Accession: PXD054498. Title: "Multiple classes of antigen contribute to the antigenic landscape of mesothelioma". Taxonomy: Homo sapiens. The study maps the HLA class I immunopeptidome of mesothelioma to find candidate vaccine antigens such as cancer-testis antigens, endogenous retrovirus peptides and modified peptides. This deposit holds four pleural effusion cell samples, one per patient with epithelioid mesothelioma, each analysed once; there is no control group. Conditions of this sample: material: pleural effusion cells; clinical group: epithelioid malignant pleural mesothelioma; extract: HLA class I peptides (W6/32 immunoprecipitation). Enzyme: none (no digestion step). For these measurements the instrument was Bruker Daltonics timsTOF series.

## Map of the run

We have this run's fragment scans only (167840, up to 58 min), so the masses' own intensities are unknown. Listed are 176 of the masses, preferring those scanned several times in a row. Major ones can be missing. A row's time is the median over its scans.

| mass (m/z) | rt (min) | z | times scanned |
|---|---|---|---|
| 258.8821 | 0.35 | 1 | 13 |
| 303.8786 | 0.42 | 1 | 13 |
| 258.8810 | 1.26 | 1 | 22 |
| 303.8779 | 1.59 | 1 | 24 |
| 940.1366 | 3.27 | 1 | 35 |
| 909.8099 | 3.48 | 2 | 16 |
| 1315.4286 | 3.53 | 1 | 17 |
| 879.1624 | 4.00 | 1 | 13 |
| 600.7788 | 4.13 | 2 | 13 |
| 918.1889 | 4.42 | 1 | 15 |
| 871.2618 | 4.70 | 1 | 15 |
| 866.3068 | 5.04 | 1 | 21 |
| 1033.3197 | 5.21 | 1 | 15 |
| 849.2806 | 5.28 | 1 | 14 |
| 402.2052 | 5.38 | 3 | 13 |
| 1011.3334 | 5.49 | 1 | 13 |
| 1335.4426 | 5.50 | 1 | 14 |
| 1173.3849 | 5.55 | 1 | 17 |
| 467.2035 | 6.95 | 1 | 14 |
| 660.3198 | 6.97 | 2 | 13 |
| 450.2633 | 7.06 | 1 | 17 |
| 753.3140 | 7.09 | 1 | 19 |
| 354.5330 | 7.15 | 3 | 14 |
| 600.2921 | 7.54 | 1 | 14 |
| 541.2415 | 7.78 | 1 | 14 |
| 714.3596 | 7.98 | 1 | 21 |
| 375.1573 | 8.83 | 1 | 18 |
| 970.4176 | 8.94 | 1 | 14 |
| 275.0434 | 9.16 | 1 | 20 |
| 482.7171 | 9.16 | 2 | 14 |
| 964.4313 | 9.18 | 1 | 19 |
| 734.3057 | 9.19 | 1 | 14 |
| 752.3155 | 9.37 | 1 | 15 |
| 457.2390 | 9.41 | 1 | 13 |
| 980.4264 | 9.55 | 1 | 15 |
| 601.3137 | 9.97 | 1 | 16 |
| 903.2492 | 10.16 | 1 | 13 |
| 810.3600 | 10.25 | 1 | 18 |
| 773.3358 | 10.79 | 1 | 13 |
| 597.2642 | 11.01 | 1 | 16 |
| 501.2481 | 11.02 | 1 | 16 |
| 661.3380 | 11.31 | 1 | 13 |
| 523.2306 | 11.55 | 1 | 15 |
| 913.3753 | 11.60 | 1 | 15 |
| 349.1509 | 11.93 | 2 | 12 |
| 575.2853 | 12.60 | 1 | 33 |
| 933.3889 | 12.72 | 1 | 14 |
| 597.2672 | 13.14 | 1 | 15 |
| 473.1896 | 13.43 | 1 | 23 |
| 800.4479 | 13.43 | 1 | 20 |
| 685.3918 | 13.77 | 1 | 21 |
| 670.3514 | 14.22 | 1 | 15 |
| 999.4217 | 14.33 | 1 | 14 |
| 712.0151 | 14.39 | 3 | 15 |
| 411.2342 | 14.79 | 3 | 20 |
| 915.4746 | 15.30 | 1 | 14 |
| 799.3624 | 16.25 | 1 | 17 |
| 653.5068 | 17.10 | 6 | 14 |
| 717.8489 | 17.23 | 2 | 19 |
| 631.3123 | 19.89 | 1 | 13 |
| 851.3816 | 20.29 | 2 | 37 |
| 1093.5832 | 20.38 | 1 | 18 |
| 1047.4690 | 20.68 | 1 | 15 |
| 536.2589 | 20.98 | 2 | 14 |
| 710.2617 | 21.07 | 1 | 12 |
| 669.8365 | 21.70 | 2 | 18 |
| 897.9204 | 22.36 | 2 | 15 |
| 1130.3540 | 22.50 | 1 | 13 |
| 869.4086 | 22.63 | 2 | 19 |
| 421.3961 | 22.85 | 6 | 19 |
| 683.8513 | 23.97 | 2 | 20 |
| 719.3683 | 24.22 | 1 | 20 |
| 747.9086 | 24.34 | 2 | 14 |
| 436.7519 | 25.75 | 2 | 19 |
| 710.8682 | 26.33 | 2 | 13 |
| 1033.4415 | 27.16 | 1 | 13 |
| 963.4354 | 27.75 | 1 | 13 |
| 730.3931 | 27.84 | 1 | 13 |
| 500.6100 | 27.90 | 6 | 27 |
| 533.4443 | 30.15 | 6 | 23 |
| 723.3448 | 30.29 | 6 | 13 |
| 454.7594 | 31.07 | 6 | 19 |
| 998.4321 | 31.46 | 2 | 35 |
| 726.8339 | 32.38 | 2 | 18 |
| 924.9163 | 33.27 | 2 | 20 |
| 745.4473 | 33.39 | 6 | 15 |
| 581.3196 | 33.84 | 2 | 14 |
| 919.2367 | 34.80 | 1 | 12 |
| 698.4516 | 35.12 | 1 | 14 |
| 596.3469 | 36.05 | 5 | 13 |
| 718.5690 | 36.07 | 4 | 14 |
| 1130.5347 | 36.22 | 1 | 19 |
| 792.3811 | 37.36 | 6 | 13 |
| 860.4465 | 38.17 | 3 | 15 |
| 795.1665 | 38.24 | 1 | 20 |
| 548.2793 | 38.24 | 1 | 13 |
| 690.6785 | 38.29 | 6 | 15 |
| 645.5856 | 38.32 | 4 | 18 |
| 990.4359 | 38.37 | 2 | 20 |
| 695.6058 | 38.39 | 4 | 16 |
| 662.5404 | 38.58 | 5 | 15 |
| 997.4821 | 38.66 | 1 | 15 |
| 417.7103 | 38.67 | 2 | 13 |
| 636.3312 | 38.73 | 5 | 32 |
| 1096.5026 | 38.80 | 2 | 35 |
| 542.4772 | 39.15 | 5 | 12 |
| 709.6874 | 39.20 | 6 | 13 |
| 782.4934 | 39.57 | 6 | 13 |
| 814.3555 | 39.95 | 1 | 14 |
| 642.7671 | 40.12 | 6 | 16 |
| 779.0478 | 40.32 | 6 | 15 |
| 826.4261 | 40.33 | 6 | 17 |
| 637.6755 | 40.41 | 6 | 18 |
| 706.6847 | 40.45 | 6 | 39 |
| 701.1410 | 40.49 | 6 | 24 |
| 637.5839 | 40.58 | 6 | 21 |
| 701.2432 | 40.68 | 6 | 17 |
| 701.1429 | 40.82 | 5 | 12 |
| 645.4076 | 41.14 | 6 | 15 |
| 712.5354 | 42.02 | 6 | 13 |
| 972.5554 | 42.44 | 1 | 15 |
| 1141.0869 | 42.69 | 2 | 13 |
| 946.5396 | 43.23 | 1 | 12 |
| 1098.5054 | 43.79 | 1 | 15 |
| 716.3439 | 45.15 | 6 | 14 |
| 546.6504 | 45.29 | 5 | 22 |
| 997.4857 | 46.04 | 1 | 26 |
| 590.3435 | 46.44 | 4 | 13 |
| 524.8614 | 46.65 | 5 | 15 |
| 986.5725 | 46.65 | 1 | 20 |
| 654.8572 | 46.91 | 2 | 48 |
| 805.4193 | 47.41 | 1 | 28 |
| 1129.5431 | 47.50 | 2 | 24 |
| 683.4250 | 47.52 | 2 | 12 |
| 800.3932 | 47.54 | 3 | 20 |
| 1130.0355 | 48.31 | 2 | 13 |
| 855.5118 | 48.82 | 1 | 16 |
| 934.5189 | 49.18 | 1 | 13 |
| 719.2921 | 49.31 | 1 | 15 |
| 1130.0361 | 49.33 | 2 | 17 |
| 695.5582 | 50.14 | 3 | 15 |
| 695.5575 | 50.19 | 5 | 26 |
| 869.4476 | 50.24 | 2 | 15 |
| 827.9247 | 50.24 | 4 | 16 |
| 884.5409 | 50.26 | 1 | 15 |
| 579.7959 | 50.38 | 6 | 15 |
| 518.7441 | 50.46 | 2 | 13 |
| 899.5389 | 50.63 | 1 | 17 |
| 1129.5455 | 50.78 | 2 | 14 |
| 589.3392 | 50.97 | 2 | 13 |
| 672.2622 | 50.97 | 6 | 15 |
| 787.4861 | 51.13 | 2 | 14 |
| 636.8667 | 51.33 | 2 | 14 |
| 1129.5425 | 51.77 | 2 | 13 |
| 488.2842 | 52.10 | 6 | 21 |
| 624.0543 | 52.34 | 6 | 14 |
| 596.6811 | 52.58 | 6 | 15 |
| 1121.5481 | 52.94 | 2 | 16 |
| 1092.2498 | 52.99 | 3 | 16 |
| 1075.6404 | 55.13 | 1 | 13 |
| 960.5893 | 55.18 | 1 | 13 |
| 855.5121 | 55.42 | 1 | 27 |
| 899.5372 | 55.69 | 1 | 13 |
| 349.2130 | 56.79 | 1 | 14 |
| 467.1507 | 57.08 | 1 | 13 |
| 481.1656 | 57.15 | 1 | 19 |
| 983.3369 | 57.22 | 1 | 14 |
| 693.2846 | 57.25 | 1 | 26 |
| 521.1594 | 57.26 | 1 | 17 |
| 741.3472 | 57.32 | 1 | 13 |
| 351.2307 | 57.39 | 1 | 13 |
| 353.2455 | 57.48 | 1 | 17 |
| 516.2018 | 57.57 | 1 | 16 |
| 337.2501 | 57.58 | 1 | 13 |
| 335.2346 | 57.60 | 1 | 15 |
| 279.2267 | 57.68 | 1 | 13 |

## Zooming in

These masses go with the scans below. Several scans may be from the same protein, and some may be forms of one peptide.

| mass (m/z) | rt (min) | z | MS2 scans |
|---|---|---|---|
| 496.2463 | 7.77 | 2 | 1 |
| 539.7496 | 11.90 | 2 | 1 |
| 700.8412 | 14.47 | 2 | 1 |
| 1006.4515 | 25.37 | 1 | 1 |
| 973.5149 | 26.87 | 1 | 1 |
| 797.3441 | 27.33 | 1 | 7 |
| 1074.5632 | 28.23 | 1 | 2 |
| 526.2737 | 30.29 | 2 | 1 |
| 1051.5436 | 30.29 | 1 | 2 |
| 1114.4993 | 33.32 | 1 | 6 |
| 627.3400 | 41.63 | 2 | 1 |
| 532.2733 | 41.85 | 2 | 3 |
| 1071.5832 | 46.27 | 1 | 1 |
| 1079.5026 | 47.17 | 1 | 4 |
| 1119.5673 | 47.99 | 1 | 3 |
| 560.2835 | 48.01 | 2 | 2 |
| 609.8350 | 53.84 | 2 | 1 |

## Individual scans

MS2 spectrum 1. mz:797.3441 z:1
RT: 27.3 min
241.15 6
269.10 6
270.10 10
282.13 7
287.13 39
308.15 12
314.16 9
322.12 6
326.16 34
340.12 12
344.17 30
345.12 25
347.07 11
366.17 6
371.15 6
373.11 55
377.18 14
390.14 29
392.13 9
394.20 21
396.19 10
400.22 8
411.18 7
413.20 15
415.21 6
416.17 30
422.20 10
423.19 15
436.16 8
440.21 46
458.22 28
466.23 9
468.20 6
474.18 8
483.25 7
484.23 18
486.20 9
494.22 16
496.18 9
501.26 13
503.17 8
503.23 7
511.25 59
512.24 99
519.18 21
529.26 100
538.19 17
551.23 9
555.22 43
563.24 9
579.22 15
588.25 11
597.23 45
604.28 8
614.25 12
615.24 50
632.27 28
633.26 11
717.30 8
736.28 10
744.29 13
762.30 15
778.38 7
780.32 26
Interpretation: EIGSAACF
Match confidence: 99%
Could also be: none close
What each peak is: {"269.10": "y2", "287.13": "internal GSAA", "322.12": "y3-H2O", "340.12": "y3", "411.18": "y4", "440.21": "b5-H2O", "458.22": "b5", "501.26": "a6", "511.25": "b6-H2O", "529.26": "b6", "555.22": "y6", "604.28": "a7", "614.25": "b7-H2O", "632.27": "b7", "633.26": "b7 isotope", "780.32": "precursor-NH3"}

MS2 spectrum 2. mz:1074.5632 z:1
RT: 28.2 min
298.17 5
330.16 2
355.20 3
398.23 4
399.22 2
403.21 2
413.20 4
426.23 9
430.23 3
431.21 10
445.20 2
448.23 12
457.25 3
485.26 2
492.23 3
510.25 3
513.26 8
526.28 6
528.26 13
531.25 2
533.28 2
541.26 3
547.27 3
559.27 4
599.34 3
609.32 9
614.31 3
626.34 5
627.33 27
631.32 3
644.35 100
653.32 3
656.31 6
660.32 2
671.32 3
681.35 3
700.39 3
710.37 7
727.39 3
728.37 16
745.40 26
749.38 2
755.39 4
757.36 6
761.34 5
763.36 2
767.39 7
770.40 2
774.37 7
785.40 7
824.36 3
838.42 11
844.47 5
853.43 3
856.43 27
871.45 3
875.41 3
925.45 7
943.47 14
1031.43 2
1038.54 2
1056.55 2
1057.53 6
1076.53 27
Interpretation: TEVTPVTGASL
Match confidence: 99%
Could also be: none close
What each peak is: {"298.17": "internal VTP", "330.16": "b3", "355.20": "internal PVTG", "399.22": "internal TPVT", "403.21": "a4", "426.23": "internal PVTGA", "430.23": "y5-H2O", "431.21": "b4", "448.23": "y5", "510.25": "b5-H2O", "513.26": "internal PVTGAS", "528.26": "b5", "599.34": "a6", "609.32": "b6-H2O", "626.34": "y7-H2O", "627.33": "b6", "644.35": "y7", "700.39": "a7", "710.37": "b7-H2O", "727.39": "y8-H2O", "728.37": "b7", "745.40": "y8", "767.39": "b8-H2O", "785.40": "b8", "838.42": "b9-H2O", "844.47": "y9", "856.43": "b9", "925.45": "b10-H2O", "943.47": "b10", "1056.55": "precursor-H2O", "1057.53": "precursor-NH3"}

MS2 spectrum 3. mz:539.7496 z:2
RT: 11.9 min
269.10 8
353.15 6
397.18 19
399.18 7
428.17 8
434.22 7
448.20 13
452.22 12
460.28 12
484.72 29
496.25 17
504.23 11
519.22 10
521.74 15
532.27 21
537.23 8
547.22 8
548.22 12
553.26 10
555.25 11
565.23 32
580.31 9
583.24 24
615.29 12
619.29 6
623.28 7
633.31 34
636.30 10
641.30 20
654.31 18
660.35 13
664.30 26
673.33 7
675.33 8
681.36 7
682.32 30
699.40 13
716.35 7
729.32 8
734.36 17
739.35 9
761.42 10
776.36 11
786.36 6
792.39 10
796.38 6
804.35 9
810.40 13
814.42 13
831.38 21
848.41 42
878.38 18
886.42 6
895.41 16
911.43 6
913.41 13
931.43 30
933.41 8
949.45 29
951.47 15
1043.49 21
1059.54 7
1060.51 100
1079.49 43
Interpretation: ETNTHVKCF
Match confidence: 99%
Could also be: none close
What each peak is: {"269.10": "y2", "353.15": "internal NTH", "397.18": "y3", "428.17": "b4-H2O", "448.20": "b8-H2O 2+", "452.22": "internal NTHV", "496.25": "y4", "555.25": "a5", "565.23": "b5-H2O", "583.24": "b5", "633.31": "y5", "654.31": "a6", "664.30": "b6-H2O", "682.32": "b6", "716.35": "y6-H2O", "734.36": "y6", "792.39": "b7-H2O", "810.40": "b7", "831.38": "y7-NH3", "848.41": "y7", "895.41": "b8-H2O", "913.41": "b8", "931.43": "y8-H2O", "949.45": "y8"}

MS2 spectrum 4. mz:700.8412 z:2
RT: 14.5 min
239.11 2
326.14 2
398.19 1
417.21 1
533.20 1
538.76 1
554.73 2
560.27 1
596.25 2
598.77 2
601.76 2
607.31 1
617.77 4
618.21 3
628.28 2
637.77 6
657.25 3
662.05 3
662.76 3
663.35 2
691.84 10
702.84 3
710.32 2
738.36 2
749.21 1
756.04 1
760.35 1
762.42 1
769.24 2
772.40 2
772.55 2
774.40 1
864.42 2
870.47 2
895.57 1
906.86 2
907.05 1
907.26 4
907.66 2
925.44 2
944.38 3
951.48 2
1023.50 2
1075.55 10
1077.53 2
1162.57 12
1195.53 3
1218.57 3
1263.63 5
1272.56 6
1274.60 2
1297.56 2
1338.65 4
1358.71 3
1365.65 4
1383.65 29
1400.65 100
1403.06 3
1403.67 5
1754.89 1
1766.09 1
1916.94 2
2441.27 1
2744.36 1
Interpretation: HTSPSEVFVNQR
Match confidence: 99%
Could also be: none close
What each peak is: {"239.11": "b2", "326.14": "b3", "417.21": "y3", "663.35": "y5", "691.84": "precursor-H2O 2+", "738.36": "b7", "762.42": "y6", "1075.55": "y9", "1162.57": "y10", "1263.63": "y11"}

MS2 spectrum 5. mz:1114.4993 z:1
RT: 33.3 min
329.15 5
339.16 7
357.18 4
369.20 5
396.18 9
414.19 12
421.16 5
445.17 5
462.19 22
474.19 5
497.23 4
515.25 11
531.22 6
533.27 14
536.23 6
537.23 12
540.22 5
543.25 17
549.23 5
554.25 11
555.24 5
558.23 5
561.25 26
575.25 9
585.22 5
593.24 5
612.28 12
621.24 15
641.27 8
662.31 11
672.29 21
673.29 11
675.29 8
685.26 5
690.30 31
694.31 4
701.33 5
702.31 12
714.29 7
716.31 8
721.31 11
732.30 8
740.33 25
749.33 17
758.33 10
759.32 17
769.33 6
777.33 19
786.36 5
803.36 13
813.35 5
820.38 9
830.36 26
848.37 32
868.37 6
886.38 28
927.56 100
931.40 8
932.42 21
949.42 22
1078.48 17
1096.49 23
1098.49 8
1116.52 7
Interpretation: EVQGFESATF
Match confidence: 99%
Could also be: none close
What each peak is: {"357.18": "b3", "414.19": "b4", "462.19": "internal QGFE", "533.27": "a5", "536.23": "y5-H2O", "543.25": "b5-H2O", "554.25": "y5", "561.25": "b5", "662.31": "a6", "672.29": "b6-H2O", "673.29": "b6-NH3", "690.30": "b6", "701.33": "y6", "740.33": "y7-H2O", "749.33": "a7", "758.33": "y7", "759.32": "b7-H2O", "777.33": "b7", "820.38": "a8", "830.36": "b8-H2O", "848.37": "b8", "868.37": "y8-H2O", "886.38": "y8", "931.40": "b9-H2O", "949.42": "b9", "1096.49": "precursor-H2O"}

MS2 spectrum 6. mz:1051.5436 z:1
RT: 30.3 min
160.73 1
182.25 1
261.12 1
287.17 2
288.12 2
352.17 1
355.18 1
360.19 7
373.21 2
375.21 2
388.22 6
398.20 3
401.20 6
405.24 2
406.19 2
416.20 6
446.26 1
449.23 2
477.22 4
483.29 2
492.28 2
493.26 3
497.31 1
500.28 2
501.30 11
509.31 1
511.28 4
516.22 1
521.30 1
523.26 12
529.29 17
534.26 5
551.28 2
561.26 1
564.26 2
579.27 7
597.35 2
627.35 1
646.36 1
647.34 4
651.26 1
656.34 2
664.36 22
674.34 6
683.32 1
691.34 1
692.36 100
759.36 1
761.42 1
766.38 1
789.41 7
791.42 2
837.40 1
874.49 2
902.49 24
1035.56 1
Interpretation: KSAEIYPIM
Match confidence: 99%
Could also be: none close
What each peak is: {"261.12": "internal YP", "287.17": "b3", "288.12": "internal SAE", "360.19": "y3", "388.22": "a4", "398.20": "b4-H2O", "401.20": "internal SAEI", "406.19": "internal EIY", "416.20": "b4", "477.22": "internal AEIY", "501.30": "a5", "511.28": "b5-H2O", "523.26": "y4", "529.29": "b5", "664.36": "a6", "674.34": "b6-H2O", "692.36": "b6", "761.42": "a7", "789.41": "b7", "874.49": "a8", "902.49": "b8"}

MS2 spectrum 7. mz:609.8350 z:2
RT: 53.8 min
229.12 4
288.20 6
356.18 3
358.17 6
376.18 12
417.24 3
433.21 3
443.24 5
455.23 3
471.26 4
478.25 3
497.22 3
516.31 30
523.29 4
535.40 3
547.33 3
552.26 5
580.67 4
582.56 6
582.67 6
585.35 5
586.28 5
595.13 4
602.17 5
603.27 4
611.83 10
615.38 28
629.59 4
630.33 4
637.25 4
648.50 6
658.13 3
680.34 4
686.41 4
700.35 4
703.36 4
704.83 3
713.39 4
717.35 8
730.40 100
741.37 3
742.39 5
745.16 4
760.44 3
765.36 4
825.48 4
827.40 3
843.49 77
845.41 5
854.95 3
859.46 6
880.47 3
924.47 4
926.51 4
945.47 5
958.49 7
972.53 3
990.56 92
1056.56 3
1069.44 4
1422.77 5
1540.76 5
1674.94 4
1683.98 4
Interpretation: EVFLDVVERL
Match confidence: 99%
Could also be: none close
What each peak is: {"229.12": "b2", "288.20": "y2", "358.17": "b3-H2O", "376.18": "b3", "417.24": "y3", "471.26": "b4-H2O", "516.31": "y4", "586.28": "b5-H2O", "615.38": "y5", "703.36": "b6", "730.40": "y6", "825.48": "y7-H2O", "843.49": "y7", "990.56": "y8"}

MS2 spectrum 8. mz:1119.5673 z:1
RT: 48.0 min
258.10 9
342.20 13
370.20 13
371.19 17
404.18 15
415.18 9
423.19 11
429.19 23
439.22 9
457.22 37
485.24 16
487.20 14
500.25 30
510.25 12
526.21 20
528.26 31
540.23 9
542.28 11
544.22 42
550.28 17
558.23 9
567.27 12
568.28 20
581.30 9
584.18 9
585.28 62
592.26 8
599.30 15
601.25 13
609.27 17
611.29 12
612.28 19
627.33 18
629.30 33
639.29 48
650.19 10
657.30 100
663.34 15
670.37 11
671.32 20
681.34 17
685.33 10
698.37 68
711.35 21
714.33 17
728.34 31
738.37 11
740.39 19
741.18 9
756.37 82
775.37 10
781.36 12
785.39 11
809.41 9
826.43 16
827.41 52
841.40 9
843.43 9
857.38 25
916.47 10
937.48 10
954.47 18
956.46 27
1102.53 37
Interpretation: DVLEQIQQF
Match confidence: 99%
Could also be: none close
What each peak is: {"342.20": "internal VLE", "370.20": "internal QIQ", "371.19": "internal LEQ", "404.18": "y3-H2O", "457.22": "b4", "567.27": "b5-H2O", "585.28": "b5", "663.34": "y5", "670.37": "a6", "681.34": "b6-NH3", "698.37": "b6", "826.43": "b7", "954.47": "b8", "1102.53": "precursor-NH3"}

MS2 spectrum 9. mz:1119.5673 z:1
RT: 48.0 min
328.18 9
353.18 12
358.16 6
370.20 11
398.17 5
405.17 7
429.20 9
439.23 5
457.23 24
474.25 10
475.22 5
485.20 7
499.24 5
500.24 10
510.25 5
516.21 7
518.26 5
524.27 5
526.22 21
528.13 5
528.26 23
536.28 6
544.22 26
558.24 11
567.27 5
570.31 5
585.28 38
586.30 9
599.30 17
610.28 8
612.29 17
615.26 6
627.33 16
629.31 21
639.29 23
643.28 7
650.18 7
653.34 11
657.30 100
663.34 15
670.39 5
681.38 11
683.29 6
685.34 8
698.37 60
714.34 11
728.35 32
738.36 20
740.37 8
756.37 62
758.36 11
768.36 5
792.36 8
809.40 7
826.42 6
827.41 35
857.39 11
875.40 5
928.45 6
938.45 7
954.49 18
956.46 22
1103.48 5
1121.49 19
The same precursor as scan 8 and at about the same time. Recurring here: that scan's b4, b5, b6, b7, b8 and y5.
Interpretation: DVLEQIQQF
Match confidence: 99%
Could also be: none close
What each peak is: {"328.18": "b3", "370.20": "internal QIQ", "457.23": "b4", "499.24": "internal EQIQ", "518.26": "y4-NH3", "567.27": "b5-H2O", "585.28": "b5", "586.30": "b5 isotope", "663.34": "y5", "698.37": "b6", "809.40": "b7-NH3", "826.42": "b7", "954.49": "b8"}

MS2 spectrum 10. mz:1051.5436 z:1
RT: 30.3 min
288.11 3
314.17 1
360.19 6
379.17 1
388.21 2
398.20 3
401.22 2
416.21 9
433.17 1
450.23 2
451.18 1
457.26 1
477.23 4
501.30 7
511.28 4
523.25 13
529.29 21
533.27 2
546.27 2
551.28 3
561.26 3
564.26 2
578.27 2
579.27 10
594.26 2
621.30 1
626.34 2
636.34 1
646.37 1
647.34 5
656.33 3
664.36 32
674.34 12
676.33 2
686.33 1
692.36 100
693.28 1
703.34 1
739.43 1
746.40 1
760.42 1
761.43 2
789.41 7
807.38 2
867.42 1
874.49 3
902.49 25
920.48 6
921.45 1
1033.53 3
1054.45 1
The same precursor as scan 6 and at about the same time. Shared peaks include that scan's b4, b5, b6, b7, b8, y3 and y4.
Interpretation: KSAEIYPIM
Match confidence: 99%
Could also be: none close
What each peak is: {"314.17": "internal AEI", "360.19": "y3", "388.21": "a4", "398.20": "b4-H2O", "416.21": "b4", "477.23": "internal AEIY", "501.30": "a5", "511.28": "b5-H2O", "523.25": "y4", "529.29": "b5", "636.34": "y5", "664.36": "a6", "674.34": "b6-H2O", "692.36": "b6", "789.41": "b7", "874.49": "a8", "902.49": "b8", "1033.53": "precursor-H2O"}

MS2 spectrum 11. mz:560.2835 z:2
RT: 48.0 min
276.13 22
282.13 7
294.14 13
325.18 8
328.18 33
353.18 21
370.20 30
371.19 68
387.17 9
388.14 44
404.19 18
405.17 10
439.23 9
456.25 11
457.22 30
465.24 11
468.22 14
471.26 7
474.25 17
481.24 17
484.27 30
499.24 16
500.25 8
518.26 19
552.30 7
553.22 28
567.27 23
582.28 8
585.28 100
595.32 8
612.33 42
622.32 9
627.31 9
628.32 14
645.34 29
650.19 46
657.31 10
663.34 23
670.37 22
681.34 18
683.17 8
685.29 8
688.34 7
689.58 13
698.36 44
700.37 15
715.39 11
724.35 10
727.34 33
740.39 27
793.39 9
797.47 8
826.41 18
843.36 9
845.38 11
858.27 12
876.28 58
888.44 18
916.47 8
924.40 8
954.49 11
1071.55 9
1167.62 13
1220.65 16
Same neutral mass as scan 8, at another charge and at about the same time. Shared peaks include that scan's b4, b5, b6, b7, b8 and y5.
Interpretation: DVLEQIQQF
Match confidence: 99%
Could also be: none close
What each peak is: {"276.13": "y2-H2O", "294.14": "y2", "328.18": "b3", "353.18": "internal LEQ-H2O", "370.20": "internal QIQ", "371.19": "internal LEQ", "404.19": "y3-H2O", "405.17": "y3-NH3", "457.22": "b4", "484.27": "internal LEQI", "499.24": "internal EQIQ", "518.26": "y4-NH3", "567.27": "b5-H2O", "585.28": "b5", "663.34": "y5", "670.37": "a6", "681.34": "b6-NH3", "698.36": "b6", "826.41": "b7", "888.44": "y7-NH3", "954.49": "b8"}

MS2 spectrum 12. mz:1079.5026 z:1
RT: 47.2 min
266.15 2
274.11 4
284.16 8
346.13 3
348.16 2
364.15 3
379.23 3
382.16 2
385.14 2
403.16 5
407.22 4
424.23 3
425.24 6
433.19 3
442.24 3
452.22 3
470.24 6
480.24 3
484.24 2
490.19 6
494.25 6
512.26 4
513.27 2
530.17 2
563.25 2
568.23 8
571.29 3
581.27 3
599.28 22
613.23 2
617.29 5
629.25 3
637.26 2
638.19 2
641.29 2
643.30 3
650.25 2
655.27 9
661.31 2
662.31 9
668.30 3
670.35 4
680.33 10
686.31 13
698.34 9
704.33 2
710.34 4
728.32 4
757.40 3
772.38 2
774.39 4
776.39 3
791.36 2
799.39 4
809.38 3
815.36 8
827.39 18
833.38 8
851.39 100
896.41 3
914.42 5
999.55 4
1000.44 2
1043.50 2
Interpretation: EVPVSWESF
Match confidence: 99%
Could also be: none close
What each peak is: {"266.15": "internal PVS-H2O", "274.11": "internal SW", "284.16": "internal PVS", "364.15": "y3-H2O", "382.16": "y3", "385.14": "internal SWE-H2O", "403.16": "internal SWE", "407.22": "b4-H2O", "425.24": "b4", "470.24": "internal PVSW", "490.19": "internal SWES", "494.25": "b5-H2O", "568.23": "y4", "599.28": "internal PVSWE", "637.26": "y5-H2O", "655.27": "y5", "670.35": "a6", "680.33": "b6-H2O", "686.31": "internal PVSWES", "698.34": "b6", "799.39": "a7", "809.38": "b7-H2O", "827.39": "b7", "833.38": "y7-H2O", "851.39": "y7", "896.41": "b8-H2O", "914.42": "b8"}

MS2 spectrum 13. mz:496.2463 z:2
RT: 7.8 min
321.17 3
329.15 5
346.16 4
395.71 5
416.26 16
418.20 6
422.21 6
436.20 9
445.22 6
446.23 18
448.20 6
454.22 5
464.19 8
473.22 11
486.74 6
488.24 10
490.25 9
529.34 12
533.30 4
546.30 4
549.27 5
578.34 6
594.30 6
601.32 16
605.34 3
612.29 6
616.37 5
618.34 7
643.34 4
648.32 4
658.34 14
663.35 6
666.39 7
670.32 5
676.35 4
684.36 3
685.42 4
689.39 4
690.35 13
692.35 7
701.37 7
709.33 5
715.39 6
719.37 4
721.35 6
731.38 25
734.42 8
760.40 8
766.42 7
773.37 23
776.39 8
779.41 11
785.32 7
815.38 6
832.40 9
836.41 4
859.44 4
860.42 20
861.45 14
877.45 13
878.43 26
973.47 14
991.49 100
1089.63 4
Interpretation: NRCVKGDSL
Match confidence: 99%
Could also be: none close
What each peak is: {"321.17": "b6-NH3 2+", "346.16": "a3", "473.22": "b4", "601.32": "b5", "618.34": "y6", "658.34": "b6", "721.35": "y7", "773.37": "b7", "859.44": "y8-H2O", "877.45": "y8", "991.49": "precursor"}

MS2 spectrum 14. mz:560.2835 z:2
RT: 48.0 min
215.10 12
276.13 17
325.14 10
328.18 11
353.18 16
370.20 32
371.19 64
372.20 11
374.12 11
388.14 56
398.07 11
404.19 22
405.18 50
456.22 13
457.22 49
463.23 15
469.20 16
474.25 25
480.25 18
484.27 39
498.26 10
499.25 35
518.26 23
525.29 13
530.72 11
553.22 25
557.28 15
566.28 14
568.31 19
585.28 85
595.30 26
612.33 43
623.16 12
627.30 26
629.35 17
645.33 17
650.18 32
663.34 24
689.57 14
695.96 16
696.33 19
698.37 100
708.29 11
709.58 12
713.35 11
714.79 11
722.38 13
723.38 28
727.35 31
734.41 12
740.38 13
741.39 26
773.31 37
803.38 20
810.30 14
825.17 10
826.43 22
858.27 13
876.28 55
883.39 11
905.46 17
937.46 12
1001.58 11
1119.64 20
Same precursor as scan 11 and at about the same time. Shared peaks include that scan's b3, b4, b5, b6, b7 and y5.
Interpretation: DVLEQIQQF
Match confidence: 99%
Could also be: none close
What each peak is: {"215.10": "b2", "276.13": "y2-H2O", "328.18": "b3", "353.18": "internal LEQ-H2O", "370.20": "internal QIQ", "371.19": "internal LEQ", "372.20": "internal LEQ isotope", "404.19": "y3-H2O", "405.18": "y3-NH3", "457.22": "b4", "484.27": "internal LEQI", "498.26": "internal QIQQ", "499.25": "internal EQIQ", "518.26": "y4-NH3", "557.28": "a5", "585.28": "b5", "663.34": "y5", "698.37": "b6", "826.43": "b7", "905.46": "y7", "937.46": "b8-NH3"}

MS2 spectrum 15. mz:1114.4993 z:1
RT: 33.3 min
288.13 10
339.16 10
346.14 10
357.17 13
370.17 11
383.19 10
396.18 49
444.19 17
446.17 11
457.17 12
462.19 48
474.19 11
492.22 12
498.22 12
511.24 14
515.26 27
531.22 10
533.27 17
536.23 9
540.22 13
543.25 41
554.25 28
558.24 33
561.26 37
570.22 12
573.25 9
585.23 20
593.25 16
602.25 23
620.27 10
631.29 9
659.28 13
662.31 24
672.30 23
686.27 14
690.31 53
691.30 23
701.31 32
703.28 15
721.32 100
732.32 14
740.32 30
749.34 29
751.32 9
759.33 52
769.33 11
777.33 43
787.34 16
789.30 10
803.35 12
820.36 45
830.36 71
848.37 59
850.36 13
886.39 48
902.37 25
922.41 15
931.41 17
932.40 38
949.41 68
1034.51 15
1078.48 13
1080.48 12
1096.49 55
Same precursor as scan 5 and at about the same time. Shared peaks include scan 5's b5, b6, b7, b8, b9, y5 and y8.
Interpretation: EVQGFESATF
Match confidence: 99%
Could also be: none close
What each peak is: {"357.17": "b3", "462.19": "internal QGFE", "533.27": "a5", "536.23": "y5-H2O", "543.25": "b5-H2O", "554.25": "y5", "561.26": "b5", "662.31": "a6", "672.30": "b6-H2O", "690.31": "b6", "691.30": "b6 isotope", "701.31": "y6", "740.32": "y7-H2O", "749.34": "a7", "759.33": "b7-H2O", "777.33": "b7", "820.36": "a8", "830.36": "b8-H2O", "848.37": "b8", "886.39": "y8", "931.41": "b9-H2O", "932.40": "b9-NH3", "949.41": "b9", "1096.49": "precursor-H2O"}

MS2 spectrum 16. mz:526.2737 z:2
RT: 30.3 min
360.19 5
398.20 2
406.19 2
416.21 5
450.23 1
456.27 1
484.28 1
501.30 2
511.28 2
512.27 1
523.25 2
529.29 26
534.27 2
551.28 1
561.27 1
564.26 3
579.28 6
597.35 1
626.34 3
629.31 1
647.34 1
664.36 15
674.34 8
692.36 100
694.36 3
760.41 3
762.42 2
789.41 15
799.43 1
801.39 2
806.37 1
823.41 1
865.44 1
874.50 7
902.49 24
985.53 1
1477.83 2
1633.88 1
The same neutral mass as scan 6, in a different charge state and at about the same time. Recurring here: that scan's b4, b5, b6, b7, b8, y3 and y4.
Interpretation: KSAEIYPIM
Match confidence: 99%
Could also be: none close
What each peak is: {"360.19": "y3", "398.20": "b4-H2O", "406.19": "internal EIY", "416.21": "b4", "501.30": "a5", "511.28": "b5-H2O", "512.27": "b5-NH3", "523.25": "y4", "529.29": "b5", "664.36": "a6", "674.34": "b6-H2O", "692.36": "b6", "789.41": "b7", "874.50": "a8", "902.49": "b8"}

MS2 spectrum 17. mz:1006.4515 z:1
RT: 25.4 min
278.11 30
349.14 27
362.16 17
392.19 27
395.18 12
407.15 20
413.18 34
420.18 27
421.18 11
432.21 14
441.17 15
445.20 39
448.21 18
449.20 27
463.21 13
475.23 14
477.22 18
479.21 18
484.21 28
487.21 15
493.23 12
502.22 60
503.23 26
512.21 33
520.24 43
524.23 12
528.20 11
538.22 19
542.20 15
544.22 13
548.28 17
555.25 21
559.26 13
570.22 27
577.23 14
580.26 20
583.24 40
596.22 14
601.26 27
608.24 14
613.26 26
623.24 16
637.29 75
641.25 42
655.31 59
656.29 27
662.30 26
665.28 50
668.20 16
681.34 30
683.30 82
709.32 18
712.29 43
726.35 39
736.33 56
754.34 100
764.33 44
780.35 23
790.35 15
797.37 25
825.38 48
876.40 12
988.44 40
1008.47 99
Interpretation: EIYGGYAAY
Match confidence: 99%
Could also be: none close
What each peak is: {"349.14": "internal GGYA", "441.17": "internal YGGY", "445.20": "b4-H2O", "463.21": "b4", "487.21": "y4", "502.22": "b5-H2O", "520.24": "b5", "544.22": "y5", "601.26": "y6", "655.31": "a6", "665.28": "b6-H2O", "683.30": "b6", "726.35": "a7", "736.33": "b7-H2O", "754.34": "b7", "764.33": "y7", "797.37": "a8", "825.38": "b8", "988.44": "precursor-H2O"}

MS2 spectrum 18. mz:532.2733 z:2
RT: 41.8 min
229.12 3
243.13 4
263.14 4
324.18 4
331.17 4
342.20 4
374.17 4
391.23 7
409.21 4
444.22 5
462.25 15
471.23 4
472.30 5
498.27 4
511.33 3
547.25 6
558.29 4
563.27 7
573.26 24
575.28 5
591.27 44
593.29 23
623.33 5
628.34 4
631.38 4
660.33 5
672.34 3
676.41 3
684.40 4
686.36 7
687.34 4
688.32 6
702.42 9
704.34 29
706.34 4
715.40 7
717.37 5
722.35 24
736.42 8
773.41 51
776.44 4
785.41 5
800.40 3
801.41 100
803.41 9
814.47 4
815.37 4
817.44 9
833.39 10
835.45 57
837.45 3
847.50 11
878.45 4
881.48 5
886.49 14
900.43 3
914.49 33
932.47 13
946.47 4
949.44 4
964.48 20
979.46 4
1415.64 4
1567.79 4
Interpretation: VELEMAKML
Match confidence: 99%
Could also be: none close
What each peak is: {"229.12": "b2", "243.13": "internal EL", "263.14": "y2", "324.18": "b3-H2O", "342.20": "b3", "374.17": "internal LEM", "391.23": "y3", "409.21": "y7-H2O 2+", "471.23": "b4", "593.29": "y5", "704.34": "y6-H2O", "722.35": "y6", "773.41": "a7", "801.41": "b7", "817.44": "y7-H2O", "835.45": "y7", "932.47": "b8", "946.47": "y8-H2O", "964.48": "y8"}

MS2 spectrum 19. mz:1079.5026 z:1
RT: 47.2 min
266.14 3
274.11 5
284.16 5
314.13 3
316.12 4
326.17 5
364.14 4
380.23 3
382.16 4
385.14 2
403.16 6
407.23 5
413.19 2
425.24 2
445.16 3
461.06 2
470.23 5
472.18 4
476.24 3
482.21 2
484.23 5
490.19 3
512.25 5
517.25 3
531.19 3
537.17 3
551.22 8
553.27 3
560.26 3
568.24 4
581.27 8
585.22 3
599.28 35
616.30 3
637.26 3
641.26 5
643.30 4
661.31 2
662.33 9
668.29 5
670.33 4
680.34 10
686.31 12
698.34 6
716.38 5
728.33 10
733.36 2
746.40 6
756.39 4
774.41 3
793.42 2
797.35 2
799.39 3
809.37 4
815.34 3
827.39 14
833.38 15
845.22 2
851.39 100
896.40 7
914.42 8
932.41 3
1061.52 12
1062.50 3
The same precursor as scan 12 and at about the same time. Recurring here: that scan's b4, b6, b7, b8, y3, y4 and y7.
Interpretation: EVPVSWESF
Match confidence: 99%
Could also be: none close
What each peak is: {"274.11": "internal SW", "284.16": "internal PVS", "316.12": "internal WE", "326.17": "b3", "364.14": "y3-H2O", "382.16": "y3", "403.16": "internal SWE", "407.23": "b4-H2O", "425.24": "b4", "470.23": "internal PVSW", "490.19": "internal SWES", "568.24": "y4", "599.28": "internal PVSWE", "637.26": "y5-H2O", "680.34": "b6-H2O", "686.31": "internal PVSWES", "698.34": "b6", "799.39": "a7", "809.37": "b7-H2O", "827.39": "b7", "833.38": "y7-H2O", "851.39": "y7", "896.40": "b8-H2O", "914.42": "b8"}

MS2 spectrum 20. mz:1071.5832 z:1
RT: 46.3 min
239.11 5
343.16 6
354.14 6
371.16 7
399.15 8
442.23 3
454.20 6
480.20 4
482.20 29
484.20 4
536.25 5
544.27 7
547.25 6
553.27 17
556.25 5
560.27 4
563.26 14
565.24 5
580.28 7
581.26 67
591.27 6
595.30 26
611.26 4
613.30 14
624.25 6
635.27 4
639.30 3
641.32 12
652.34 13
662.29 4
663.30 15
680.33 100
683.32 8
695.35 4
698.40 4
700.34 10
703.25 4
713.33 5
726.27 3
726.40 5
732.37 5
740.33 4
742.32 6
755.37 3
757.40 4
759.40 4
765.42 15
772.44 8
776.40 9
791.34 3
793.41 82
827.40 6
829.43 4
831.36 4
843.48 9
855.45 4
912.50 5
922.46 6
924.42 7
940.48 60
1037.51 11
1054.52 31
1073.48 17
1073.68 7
Interpretation: THDQVVLFI
Match confidence: 99%
Could also be: none close
What each peak is: {"239.11": "b2", "343.16": "internal DQV", "354.14": "b3", "442.23": "internal DQVV", "454.20": "a4", "482.20": "b4", "553.27": "a5", "581.26": "b5", "652.34": "a6", "663.30": "b6-NH3", "680.33": "b6", "765.42": "a7", "793.41": "b7", "912.50": "a8", "922.46": "b8-H2O", "940.48": "b8"}

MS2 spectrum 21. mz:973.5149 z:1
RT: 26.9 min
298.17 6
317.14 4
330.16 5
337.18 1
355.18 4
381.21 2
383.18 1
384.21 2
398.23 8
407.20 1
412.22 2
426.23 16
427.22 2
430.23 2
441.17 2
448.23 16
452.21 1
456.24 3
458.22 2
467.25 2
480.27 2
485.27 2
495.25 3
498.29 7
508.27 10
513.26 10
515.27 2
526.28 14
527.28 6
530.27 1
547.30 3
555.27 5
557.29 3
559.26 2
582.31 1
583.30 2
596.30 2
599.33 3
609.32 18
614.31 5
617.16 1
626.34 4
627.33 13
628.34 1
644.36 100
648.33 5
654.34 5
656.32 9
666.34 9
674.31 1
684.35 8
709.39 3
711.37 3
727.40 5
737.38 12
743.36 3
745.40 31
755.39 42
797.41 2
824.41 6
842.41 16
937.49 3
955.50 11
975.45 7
Relative to scan 2, the neutral mass is about 101.05 Da lighter. The peaks in common include that scan's y5, y7 and y8. Shifted by that mass: that scan's b4 to 330.16 (b3 here), b5 to 427.22 (b4 here), b6 to 526.28 (b5 here), b7 to 627.33 (b6 here), b8 to 684.35 (b7 here).
Interpretation: EVTPVTGASL
Match confidence: 99%
Could also be: none close
What each peak is: {"298.17": "internal VTP", "317.14": "internal TGAS", "330.16": "b3", "426.23": "internal PVTGA", "427.22": "b4", "430.23": "y5-H2O", "448.23": "y5", "498.29": "a5", "508.27": "b5-H2O", "513.26": "internal PVTGAS", "526.28": "b5", "527.28": "b5 isotope", "547.30": "y6", "599.33": "a6", "609.32": "b6-H2O", "626.34": "y7-H2O", "627.33": "b6", "628.34": "b6 isotope", "644.36": "y7", "666.34": "b7-H2O", "684.35": "b7", "727.40": "y8-H2O", "737.38": "b8-H2O", "745.40": "y8", "755.39": "b8", "824.41": "b9-H2O", "842.41": "b9", "955.50": "precursor-H2O"}

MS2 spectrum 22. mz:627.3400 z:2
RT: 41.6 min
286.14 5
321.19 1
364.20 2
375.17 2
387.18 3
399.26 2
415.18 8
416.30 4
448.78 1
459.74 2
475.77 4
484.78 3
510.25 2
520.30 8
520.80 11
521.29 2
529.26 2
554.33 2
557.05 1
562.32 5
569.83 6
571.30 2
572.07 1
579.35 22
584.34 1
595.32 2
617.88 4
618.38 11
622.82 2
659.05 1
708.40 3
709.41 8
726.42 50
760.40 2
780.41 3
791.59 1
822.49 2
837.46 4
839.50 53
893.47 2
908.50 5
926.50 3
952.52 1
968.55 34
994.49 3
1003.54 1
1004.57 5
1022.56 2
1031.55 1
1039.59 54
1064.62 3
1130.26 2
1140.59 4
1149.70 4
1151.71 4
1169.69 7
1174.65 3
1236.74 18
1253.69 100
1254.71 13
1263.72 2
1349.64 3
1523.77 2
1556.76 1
Interpretation: DVAELFYRKL
Match confidence: 99%
Could also be: none close
What each peak is: {"286.14": "b3", "387.18": "a4", "415.18": "b4", "416.30": "y3", "475.77": "y7-H2O 2+", "484.78": "y7 2+", "510.25": "b5-H2O", "520.30": "y8 2+", "569.83": "y9 2+", "579.35": "y4", "595.32": "internal FYRK", "709.41": "y5-NH3", "726.42": "y5", "839.50": "y6", "968.55": "y7", "994.49": "b8", "1022.56": "y8-NH3", "1039.59": "y8"}

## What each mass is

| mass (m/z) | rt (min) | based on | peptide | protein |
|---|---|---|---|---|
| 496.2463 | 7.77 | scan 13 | NRCVKGDSL | ADAR |
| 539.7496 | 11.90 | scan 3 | ETNTHVKCF | TMOD3 |
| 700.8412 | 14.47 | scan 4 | HTSPSEVFVNQR | PTPN4 |
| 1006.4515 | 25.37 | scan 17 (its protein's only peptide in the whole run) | EIYGGYAAY | RBFOX3 (rests on one peptide) |
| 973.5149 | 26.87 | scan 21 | EVTPVTGASL | ADAR |
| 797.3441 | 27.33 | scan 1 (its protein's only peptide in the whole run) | EIGSAACF | OR51B5 (rests on one peptide) |
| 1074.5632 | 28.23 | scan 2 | TEVTPVTGASL | ADAR |
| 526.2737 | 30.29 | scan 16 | KSAEIYPIM | CASP1 |
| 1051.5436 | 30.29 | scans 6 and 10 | KSAEIYPIM | CASP1 |
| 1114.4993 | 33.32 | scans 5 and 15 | EVQGFESATF | GSN |
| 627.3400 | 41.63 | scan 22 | DVAELFYRKL | AP4M1 |
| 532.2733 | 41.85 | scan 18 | VELEMAKML | TMOD3 |
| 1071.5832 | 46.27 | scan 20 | THDQVVLFI | PTPN4 |
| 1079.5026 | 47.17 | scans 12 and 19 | EVPVSWESF | GSN |
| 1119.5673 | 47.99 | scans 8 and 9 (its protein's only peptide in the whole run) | DVLEQIQQF | BRD8 (rests on one peptide) |
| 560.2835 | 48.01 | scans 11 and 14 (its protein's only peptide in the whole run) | DVLEQIQQF | BRD8 (rests on one peptide) |
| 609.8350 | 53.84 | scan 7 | EVFLDVVERL | AP4M1 |

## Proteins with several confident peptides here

- Scans 2, 13 and 21: 3 peptides of Double-stranded RNA-specific adenosine deaminase (ADAR, P55265). These scans cover residues 805-815 and 891-899 of its 1226 residues.
- Scans 3 and 18: 2 peptides of Tropomodulin-3 (TMOD3, Q9NYL9). These scans cover residues 224-232 and 301-309 of its 352 residues.
- Scans 4 and 20: 2 peptides of Tyrosine-protein phosphatase non-receptor type 4 (PTPN4, P29074). These scans cover residues 425-436 and 578-586 of its 926 residues.
- Scans 5, 12, 15 and 19: 2 peptides of Gelsolin (GSN, P06396). These scans cover residues 148-157 and 202-210 of its 782 residues.
- Scans 7 and 22: 2 peptides of AP-4 complex subunit mu-1 (AP4M1, O00189). These scans cover residues 28-37 and 186-195 of its 453 residues.